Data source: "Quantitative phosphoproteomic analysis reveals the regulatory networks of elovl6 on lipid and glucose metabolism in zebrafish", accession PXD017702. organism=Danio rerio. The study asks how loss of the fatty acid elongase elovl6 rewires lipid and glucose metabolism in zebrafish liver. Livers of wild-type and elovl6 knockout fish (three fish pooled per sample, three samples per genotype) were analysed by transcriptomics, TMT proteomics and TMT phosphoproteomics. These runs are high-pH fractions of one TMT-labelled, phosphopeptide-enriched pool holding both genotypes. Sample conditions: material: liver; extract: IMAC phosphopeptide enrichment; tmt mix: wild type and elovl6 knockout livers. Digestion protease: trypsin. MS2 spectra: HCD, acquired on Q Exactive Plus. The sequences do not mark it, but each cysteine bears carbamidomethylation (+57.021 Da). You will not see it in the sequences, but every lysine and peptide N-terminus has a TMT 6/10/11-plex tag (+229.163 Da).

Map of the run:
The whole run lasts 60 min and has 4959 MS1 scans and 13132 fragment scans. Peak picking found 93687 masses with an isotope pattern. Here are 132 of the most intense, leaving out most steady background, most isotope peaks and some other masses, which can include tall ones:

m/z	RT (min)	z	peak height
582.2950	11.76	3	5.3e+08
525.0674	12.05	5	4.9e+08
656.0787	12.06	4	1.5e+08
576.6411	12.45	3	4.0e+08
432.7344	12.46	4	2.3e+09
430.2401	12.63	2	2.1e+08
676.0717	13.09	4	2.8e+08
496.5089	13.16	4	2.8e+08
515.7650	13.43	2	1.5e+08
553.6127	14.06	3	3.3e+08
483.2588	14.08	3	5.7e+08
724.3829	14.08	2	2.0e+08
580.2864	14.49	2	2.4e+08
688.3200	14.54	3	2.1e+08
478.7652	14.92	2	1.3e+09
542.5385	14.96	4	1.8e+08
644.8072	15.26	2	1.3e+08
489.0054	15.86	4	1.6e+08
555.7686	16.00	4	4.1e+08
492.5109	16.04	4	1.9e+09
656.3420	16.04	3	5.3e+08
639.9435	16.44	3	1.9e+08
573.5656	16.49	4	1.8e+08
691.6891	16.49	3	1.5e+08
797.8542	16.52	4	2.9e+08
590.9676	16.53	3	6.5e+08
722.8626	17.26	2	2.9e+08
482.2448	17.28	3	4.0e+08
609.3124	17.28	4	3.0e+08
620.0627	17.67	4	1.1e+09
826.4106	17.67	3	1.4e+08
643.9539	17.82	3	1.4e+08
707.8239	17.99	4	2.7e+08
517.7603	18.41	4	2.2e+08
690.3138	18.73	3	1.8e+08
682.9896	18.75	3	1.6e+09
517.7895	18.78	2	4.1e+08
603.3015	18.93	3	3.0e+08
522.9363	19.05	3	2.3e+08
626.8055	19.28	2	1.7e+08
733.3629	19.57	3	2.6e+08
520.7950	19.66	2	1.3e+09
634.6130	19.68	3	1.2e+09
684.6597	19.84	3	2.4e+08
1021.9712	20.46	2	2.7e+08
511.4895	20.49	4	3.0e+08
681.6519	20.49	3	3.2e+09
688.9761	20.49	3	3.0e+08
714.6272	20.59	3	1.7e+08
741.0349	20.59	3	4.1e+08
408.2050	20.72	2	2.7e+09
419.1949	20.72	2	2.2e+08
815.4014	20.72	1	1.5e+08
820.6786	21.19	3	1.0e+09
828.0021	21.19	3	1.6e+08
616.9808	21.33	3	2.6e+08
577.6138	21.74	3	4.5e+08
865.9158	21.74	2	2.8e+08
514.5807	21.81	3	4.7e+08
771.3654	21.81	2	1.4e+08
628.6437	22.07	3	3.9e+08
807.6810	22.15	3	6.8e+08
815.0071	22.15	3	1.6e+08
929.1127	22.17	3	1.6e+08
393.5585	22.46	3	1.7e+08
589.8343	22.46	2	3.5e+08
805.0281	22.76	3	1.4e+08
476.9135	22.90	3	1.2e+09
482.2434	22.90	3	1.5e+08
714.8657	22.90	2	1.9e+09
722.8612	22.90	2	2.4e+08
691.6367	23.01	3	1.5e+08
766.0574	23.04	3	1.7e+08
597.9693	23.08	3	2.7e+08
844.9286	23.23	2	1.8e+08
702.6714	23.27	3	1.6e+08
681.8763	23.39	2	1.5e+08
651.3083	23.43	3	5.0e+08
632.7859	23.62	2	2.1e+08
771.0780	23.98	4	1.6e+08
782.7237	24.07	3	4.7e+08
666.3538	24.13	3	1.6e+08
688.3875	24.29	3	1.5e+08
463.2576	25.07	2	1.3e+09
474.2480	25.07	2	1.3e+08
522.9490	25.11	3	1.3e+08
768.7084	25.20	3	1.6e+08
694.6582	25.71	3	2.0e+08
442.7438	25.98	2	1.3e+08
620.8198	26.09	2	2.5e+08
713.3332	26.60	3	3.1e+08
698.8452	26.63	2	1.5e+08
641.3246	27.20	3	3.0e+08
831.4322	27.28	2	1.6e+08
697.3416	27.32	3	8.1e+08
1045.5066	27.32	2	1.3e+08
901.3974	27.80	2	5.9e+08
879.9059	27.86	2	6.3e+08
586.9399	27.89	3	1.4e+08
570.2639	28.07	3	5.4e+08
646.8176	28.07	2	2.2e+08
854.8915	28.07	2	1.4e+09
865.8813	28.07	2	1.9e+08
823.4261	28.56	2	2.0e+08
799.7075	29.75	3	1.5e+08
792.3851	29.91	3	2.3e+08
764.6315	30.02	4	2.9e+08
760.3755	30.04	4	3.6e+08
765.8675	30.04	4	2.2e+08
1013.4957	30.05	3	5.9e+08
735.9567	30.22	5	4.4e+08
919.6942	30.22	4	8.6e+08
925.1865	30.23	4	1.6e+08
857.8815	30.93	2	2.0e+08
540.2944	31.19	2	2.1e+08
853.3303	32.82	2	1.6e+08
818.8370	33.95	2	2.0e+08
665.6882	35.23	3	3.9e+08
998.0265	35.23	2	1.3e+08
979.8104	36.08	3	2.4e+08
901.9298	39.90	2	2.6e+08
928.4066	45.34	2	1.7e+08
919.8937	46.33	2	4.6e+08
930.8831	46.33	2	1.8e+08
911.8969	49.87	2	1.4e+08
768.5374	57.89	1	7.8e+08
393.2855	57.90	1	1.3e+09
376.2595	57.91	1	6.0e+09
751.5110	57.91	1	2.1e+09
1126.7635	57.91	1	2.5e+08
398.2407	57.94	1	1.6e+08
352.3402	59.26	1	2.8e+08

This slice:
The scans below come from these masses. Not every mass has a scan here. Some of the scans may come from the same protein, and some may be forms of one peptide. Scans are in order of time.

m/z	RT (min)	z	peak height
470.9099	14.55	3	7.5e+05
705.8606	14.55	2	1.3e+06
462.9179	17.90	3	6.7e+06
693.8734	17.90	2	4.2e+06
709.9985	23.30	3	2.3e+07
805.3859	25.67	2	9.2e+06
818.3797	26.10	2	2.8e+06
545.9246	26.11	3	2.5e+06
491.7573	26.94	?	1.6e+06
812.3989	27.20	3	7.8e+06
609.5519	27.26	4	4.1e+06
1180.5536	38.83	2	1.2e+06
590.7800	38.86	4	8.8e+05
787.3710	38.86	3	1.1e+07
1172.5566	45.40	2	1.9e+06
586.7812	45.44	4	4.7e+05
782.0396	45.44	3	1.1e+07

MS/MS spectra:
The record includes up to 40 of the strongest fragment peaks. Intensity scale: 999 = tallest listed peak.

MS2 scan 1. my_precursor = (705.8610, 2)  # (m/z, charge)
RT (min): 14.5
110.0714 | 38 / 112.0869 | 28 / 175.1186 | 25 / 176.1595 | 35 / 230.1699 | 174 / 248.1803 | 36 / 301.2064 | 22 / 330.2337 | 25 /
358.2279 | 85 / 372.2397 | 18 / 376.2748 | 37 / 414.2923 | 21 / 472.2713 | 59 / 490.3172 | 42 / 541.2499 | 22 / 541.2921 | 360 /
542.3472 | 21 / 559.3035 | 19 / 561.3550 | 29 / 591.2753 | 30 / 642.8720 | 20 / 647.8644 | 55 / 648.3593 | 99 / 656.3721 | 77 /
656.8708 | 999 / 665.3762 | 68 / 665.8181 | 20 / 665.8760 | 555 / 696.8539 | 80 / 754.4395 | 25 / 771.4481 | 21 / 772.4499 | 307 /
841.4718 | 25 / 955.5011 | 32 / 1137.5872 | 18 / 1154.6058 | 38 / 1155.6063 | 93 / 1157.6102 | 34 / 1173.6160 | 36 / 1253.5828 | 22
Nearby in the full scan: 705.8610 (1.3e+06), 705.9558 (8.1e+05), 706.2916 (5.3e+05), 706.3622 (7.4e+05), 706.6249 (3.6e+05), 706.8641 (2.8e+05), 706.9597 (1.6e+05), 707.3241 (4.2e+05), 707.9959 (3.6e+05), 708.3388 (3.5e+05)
Peak assignments: y1 +K = 376.2748, y2 +N = 490.3172, y3 +A = 561.3550, y5 +PN = 772.4499, b1 +Q = 358.2279, b2 +N = 472.2713, y6-H3PO4 = 841.4718, b3-H3PO4 = 541.2921, a1 = 330.2337, prec-H3PO4(2+) = 656.8708, prec-H2O(2+) = 696.8539, whole tag = 230.1699
Shortlist: {"QNS(ph)PNANK": "99%"}
From: Ataxin-2 isoform X1 (atxn2, A0A8M3B2P4)

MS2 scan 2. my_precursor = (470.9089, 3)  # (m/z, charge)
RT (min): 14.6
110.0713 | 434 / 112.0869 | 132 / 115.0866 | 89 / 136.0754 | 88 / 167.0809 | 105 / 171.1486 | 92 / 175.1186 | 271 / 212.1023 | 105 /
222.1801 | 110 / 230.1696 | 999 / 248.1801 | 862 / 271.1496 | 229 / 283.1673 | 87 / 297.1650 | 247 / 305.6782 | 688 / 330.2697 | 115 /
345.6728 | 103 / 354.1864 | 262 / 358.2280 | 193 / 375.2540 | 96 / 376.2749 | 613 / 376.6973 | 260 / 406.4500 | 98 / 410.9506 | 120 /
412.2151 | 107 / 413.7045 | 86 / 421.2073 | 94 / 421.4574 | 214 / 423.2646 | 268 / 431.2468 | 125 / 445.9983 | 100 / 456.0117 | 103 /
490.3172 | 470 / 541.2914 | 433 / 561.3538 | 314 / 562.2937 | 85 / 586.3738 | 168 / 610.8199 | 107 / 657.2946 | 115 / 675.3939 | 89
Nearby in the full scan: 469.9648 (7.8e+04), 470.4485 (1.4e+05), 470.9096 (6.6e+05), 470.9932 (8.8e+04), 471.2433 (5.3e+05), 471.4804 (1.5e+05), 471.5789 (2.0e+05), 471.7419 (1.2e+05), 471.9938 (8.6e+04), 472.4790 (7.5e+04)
The same neutral mass as scan 1, in a different charge state and at about the same time. Shared peaks include scan 1's b1, y1, y2 and y3.
Peak assignments: y1 +K = 376.2749, y2 +N = 490.3172, y3 +A = 561.3538, y4 +N = 675.3939, b1 +Q = 358.2280, b3-H3PO4 = 541.2914, whole tag = 230.1696
Shortlist: {"QNS(ph)PNANK": "99%"}
From: Ataxin-2 isoform X1 (atxn2, A0A8M3B2P4)

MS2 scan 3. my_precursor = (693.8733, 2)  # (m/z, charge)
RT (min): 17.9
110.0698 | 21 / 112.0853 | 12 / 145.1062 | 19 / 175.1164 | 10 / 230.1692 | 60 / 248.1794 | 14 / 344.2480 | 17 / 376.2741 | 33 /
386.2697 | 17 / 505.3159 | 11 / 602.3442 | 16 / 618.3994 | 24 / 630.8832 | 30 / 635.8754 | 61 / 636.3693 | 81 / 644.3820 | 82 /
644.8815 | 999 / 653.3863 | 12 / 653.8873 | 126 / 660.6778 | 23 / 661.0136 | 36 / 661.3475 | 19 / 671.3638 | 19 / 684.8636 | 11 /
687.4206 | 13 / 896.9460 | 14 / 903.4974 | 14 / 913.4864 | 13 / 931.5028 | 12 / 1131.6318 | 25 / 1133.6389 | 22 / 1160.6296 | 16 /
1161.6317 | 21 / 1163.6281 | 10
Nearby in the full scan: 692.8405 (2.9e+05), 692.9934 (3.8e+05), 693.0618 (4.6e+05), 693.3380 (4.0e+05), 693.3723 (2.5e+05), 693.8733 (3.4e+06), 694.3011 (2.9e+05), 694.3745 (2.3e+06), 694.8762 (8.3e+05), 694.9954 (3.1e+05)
Peak assignments: y1 +K = 376.2741, y2 +E = 505.3159, y3 +I = 618.3994, b1 +R = 386.2697, b3 +SE = 602.3442, y4-H3PO4 = 687.4206, y6-H3PO4 = 903.4974, b4-H3PO4 = 671.3638, b6-H3PO4 = 913.4864, prec-H3PO4(2+) = 644.8815, prec-H2O(2+) = 684.8636, imm(R-NH3) = 112.0853, whole tag = 230.1692
Shortlist: {"RSES(ph)IEK": "98%"}
From: Drebrin-like protein A isoform X1 (si:dkey-40c11.2, F1QWF1)

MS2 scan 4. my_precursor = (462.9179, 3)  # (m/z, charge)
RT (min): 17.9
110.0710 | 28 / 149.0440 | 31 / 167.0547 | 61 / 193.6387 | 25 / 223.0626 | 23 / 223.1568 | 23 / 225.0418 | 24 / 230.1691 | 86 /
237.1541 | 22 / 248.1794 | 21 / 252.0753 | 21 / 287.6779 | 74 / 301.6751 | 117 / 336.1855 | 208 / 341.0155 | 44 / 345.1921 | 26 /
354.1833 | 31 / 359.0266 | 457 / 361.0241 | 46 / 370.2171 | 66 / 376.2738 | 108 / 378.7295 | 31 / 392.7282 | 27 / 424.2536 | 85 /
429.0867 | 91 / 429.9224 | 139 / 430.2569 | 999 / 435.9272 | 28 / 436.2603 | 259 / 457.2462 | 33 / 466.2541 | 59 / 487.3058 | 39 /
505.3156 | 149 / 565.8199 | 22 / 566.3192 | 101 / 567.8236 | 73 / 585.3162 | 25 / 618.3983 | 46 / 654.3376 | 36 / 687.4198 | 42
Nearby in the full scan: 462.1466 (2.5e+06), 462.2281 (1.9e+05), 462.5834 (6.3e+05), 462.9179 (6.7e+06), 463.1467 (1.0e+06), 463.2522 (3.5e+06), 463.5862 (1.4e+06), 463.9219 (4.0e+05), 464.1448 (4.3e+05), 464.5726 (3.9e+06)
Same neutral mass as scan 3, in a different charge state and at about the same time. The peaks in common include that scan's y1, y2 and y3.
Peak assignments: y1 +K = 376.2738, y2 +E = 505.3156, y3 +I = 618.3983, b1(2+) +R = 193.6387, b2(2+) +S = 237.1541, b3(2+) +E = 301.6751, y2-H2O = 487.3058, y4-H3PO4 = 687.4198, b3-NH3 = 585.3162, b4-H3PO4(2+) = 336.1855, b5-H3PO4(2+) = 392.7282, prec-H3PO4(3+) = 430.2569, whole tag = 230.1691
Shortlist: {"RSES(ph)IEK": "99%"}
From: Drebrin-like protein A isoform X1 (si:dkey-40c11.2, F1QWF1)

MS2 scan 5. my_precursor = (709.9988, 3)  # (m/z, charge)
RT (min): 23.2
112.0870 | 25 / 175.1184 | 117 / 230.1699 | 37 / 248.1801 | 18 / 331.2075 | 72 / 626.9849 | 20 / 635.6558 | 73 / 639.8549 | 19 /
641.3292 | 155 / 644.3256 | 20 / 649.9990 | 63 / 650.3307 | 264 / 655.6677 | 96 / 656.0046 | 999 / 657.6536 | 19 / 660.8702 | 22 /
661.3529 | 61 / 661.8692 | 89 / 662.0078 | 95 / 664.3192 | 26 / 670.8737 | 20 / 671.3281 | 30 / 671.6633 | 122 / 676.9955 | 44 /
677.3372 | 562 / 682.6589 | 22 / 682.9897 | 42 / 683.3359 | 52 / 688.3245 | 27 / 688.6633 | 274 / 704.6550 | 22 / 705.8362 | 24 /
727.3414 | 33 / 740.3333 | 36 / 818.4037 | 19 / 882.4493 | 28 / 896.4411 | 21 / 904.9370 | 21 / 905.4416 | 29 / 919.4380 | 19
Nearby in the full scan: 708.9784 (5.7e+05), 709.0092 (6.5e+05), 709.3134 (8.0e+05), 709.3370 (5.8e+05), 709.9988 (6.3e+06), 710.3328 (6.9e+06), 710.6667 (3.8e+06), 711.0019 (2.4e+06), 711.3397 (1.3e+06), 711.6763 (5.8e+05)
Peak assignments: no ion series assigned
Shortlist: no peptide assigned

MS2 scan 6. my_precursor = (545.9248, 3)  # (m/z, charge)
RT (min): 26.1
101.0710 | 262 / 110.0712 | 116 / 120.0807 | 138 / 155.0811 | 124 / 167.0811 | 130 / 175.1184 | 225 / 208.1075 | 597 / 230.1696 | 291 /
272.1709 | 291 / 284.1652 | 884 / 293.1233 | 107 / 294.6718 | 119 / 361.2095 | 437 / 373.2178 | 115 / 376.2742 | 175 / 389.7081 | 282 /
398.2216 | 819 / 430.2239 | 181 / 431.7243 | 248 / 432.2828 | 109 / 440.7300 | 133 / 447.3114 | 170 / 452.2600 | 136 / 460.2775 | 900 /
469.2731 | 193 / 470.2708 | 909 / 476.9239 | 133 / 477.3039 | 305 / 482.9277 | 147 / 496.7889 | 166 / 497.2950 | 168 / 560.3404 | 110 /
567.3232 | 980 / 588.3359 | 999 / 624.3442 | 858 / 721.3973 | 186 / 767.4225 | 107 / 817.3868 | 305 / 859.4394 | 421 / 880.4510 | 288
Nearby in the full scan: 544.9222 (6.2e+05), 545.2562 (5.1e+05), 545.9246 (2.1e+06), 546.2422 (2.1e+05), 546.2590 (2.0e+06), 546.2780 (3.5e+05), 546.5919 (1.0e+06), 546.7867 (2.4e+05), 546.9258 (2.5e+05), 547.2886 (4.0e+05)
Peak assignments: y1 +R = 175.1184, y2 +P = 272.1709, y3 +T = 373.2178, y4 +P = 470.2708, y5 +P = 567.3232, y5(2+) = 284.1652, y6 +G = 624.3442, y7 +P = 721.3973, b1 +M = 361.2095, b2 +V = 460.2775, b3 +Q = 588.3359, y4-H2O = 452.2600, b5-H3PO4 = 817.3868, a2 = 432.2828, a3 = 560.3404, internal PG = 155.0811, imm(Q) = 101.0710, whole tag = 230.1696
Shortlist: {"MVQCS(ph)PGPPTPR": "99%"}
From: Ataxin-2 isoform X1 (atxn2, A0A8M3B2P4)

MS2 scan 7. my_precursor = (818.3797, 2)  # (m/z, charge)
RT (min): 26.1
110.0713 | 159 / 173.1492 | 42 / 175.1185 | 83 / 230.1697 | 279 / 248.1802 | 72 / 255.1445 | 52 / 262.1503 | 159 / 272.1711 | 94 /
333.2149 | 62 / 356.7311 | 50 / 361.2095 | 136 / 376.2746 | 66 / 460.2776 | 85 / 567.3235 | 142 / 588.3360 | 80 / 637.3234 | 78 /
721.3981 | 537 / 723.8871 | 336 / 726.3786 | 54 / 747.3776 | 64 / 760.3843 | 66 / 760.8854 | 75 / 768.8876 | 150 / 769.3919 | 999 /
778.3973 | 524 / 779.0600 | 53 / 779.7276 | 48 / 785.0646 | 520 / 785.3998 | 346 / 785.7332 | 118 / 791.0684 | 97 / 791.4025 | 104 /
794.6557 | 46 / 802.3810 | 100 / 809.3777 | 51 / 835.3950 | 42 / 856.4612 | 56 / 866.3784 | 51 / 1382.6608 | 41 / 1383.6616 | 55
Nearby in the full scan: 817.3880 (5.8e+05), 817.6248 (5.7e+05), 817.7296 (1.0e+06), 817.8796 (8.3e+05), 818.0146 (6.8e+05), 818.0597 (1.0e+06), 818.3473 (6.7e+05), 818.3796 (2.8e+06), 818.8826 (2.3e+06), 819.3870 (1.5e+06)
The same neutral mass as scan 6, in a different charge state and at about the same time. Recurring here: scan 6's b1, b2, b3, y1, y2, y5 and y7.
Peak assignments: y1 +R = 175.1185, y2 +P = 272.1711, y5 +PPT = 567.3235, y7 +PG = 721.3981, b1 +M = 361.2095, b2 +V = 460.2776, b3 +Q = 588.3360, y2-NH3 = 255.1445, a1 = 333.2149, prec-H3PO4(2+) = 769.3919, prec-H2O(2+) = 809.3777, whole tag = 230.1697
Shortlist: {"MVQCS(ph)PGPPTPR": "99%"}
From: Ataxin-2 isoform X1 (atxn2, A0A8M3B2P4)

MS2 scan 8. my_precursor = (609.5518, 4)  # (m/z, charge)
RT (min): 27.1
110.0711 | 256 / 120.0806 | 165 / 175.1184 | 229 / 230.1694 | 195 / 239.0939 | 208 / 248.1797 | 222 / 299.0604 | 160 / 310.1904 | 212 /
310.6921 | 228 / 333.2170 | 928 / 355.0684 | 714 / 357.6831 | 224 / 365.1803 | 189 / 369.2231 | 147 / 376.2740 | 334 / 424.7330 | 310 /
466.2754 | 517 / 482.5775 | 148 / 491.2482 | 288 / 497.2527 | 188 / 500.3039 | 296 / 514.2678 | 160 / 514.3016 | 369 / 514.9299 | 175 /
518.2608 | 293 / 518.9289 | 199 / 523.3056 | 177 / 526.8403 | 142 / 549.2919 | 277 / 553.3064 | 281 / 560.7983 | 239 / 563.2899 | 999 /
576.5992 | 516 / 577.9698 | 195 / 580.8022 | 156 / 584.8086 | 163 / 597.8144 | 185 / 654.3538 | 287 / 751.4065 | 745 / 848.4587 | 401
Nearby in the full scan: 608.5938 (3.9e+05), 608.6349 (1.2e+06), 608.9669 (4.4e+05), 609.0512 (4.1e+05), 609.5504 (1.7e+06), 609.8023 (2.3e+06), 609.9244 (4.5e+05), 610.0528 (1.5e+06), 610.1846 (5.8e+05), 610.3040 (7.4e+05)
Peak assignments: y1 +R = 175.1184, y3 +PP = 369.2231, y4 +P = 466.2754, y5 +S = 553.3064, y6 +T = 654.3538, y7 +P = 751.4065, y8 +P = 848.4587, y8(2+) = 424.7330, b7(2+) = 563.2899, b4-H3PO4(2+) = 333.2170, b7-H3PO4(2+) = 514.3016, imm(H) = 110.0711, whole tag = 230.1694
Shortlist: {"RIPS(ph)PQHPPTS(ph)PPTSPPPR": "90%", "RIPS(ph)PQHPPT(ph)SPPTSPPPR": "5%"}
These differ only in where the modification sits.
From: Drebrin-like protein A isoform X1 (si:dkey-40c11.2, F1QWF1)

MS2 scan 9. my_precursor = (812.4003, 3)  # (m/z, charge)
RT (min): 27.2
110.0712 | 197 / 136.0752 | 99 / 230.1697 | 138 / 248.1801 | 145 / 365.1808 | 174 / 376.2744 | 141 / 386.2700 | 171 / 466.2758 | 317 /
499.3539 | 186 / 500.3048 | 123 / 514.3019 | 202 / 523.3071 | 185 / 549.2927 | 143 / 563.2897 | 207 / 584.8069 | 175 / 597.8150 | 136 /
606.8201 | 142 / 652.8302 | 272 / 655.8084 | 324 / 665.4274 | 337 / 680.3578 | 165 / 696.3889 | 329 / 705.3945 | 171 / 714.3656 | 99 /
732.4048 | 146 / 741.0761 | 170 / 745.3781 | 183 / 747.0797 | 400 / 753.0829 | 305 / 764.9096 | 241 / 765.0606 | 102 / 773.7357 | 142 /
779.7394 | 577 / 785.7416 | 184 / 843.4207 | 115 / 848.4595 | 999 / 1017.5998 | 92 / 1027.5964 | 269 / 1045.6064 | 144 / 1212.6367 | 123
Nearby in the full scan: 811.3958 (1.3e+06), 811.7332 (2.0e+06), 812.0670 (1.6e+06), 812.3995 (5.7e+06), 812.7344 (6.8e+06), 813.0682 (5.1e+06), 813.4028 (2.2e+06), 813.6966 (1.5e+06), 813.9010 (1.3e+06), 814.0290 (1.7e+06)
Same neutral mass as scan 8, in a different charge state and at about the same time. Shared peaks include scan 8's b7(2+), y4 and y8.
Peak assignments: y4 = 466.2758, y8 = 848.4595, y12(2+) = 655.8084, b1 +R = 386.2700, b2 +I = 499.3539, b7(2+) = 563.2897, y12-H3PO4 = 1212.6367, y12-H3PO4(2+) = 606.8201, b4-H3PO4 = 665.4274, b7-H3PO4 = 1027.5964, b7-H3PO4(2+) = 514.3019, b11-H3PO4(2+) = 745.3781, prec-H3PO4(3+) = 779.7394, imm(H) = 110.0712, whole tag = 230.1697
Shortlist: {"RIPS(ph)PQHPPTS(ph)PPTSPPPR": "85%"}
From: Drebrin-like protein A isoform X1 (si:dkey-40c11.2, F1QWF1)

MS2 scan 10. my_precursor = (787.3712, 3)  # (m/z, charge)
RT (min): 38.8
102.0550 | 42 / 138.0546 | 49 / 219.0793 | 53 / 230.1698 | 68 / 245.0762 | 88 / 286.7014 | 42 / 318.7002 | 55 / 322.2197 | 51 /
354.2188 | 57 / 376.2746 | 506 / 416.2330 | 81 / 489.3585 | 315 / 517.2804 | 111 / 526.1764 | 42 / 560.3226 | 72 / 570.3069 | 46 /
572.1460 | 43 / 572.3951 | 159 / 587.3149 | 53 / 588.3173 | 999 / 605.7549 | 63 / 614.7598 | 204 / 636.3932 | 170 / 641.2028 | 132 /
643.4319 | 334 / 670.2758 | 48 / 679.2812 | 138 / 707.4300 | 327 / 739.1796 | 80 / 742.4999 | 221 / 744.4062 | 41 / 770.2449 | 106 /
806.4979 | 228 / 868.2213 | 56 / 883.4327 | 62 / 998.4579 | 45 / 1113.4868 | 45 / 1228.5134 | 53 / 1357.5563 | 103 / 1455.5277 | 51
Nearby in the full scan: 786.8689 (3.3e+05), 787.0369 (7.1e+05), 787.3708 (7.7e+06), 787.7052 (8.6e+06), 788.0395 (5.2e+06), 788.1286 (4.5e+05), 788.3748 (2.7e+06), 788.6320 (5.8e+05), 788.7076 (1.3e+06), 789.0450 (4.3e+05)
Peak assignments: y1 +K = 376.2746, y2 +I = 489.3585, y3 +M(ox) = 636.3932, y3(2+) = 318.7002, y4 +A = 707.4300, y4(2+) = 354.2188, y5 +V = 806.4979, b2 +AD = 416.2330, b3 +T = 517.2804, b4 +A = 588.3173, b11 = 1455.5277, y3-CH4SO = 572.3951, y3-CH4SO(2+) = 286.7014, y4-CH4SO = 643.4319, y4-CH4SO(2+) = 322.2197, y5-CH4SO = 742.4999, b4-H2O = 570.3069, b7-H3PO4 = 883.4327, b8-H3PO4 = 998.4579, b9-H3PO4 = 1113.4868, b10-H3PO4 = 1228.5134, b11-H3PO4 = 1357.5563, a4 = 560.3226, internal AM(ox) = 219.0793, internal ED = 245.0762, internal PS(ph)EDDD = 739.1796, imm(E) = 102.0550, whole tag = 230.1698
Shortlist: {"ADTAPS(ph)EDDDEVVAM(ox)IK": "99%"}
From: NFU1 iron-sulfur cluster scaffold homolog, mitochondrial isoform X1 (nfu1, A0AC58G6J7)

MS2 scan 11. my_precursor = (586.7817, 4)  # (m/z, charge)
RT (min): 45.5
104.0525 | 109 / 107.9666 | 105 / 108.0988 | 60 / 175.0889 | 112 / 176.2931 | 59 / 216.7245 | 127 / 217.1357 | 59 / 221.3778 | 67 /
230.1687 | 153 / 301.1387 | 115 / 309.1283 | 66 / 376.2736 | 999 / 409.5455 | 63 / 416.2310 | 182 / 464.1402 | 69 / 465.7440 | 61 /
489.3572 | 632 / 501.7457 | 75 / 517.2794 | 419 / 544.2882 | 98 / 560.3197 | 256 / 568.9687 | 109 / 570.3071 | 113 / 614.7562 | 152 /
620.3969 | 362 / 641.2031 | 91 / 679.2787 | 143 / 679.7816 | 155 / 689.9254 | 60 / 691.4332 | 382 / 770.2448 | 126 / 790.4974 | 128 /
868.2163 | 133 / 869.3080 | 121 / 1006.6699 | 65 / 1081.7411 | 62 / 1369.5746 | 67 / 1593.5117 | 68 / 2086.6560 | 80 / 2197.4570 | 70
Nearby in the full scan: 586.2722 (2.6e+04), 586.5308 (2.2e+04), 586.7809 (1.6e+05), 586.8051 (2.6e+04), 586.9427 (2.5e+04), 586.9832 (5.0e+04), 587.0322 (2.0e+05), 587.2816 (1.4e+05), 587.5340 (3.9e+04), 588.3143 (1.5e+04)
Against scan 10, this peptide measures about 15.99 Da lighter. Recurring here: that scan's b2, b3, y1 and y2. Shifted by that mass: that scan's y3 to 620.3969, y4 to 691.4332, y5 to 790.4974.
Peak assignments: y1 +K = 376.2736, y2 +I = 489.3572, y3 +M = 620.3969, y4 +A = 691.4332, y5 +V = 790.4974, b2 +AD = 416.2310, b3 +T = 517.2794, b4-H2O = 570.3071, imm(M) = 104.0525, whole tag = 230.1687
Shortlist: {"ADTAPS(ph)EDDDEVVAMIK": "90%"}
From: NFU1 iron-sulfur cluster scaffold homolog, mitochondrial isoform X1 (nfu1, A0AC58G6J7)

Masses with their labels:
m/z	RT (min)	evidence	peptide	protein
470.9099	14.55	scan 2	QNS(ph)PNANK	atxn2
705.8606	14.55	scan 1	QNS(ph)PNANK	atxn2
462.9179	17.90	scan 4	RSES(ph)IEK	si:dkey-40c11.2
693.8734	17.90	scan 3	RSES(ph)IEK	si:dkey-40c11.2
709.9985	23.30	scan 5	unlabelled	-
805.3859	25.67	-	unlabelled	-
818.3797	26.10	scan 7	MVQCS(ph)PGPPTPR	atxn2
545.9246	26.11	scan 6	MVQCS(ph)PGPPTPR	atxn2
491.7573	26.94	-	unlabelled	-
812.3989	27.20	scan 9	RIPS(ph)PQHPPTS(ph)PPTSPPPR	si:dkey-40c11.2
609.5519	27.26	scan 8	RIPS(ph)PQHPPTS(ph)PPTSPPPR (site uncertain)	si:dkey-40c11.2
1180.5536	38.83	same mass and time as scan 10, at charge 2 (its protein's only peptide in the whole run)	ADTAPS(ph)EDDDEVVAM(ox)IK	nfu1 (rests on one peptide)
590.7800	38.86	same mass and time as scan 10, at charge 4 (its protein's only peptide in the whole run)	ADTAPS(ph)EDDDEVVAM(ox)IK	nfu1 (rests on one peptide)
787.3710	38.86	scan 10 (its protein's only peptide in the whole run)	ADTAPS(ph)EDDDEVVAM(ox)IK	nfu1 (rests on one peptide)
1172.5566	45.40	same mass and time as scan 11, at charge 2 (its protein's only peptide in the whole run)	ADTAPS(ph)EDDDEVVAMIK	nfu1 (rests on one peptide)
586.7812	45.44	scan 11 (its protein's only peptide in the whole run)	ADTAPS(ph)EDDDEVVAMIK	nfu1 (rests on one peptide)
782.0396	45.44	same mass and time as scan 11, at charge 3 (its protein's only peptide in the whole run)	ADTAPS(ph)EDDDEVVAMIK	nfu1 (rests on one peptide)

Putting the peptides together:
- Scans 1, 2, 6 and 7: 2 peptides of Ataxin-2 isoform X1 (atxn2, A0A8M3B2P4). These scans cover residues 314-325 and 545-552 of its 1109 residues.
- Scans 3, 4, 8 and 9: 2 peptides of Drebrin-like protein A isoform X1 (si:dkey-40c11.2, F1QWF1). These scans cover residues 268-274 and 376-394 of its 745 residues.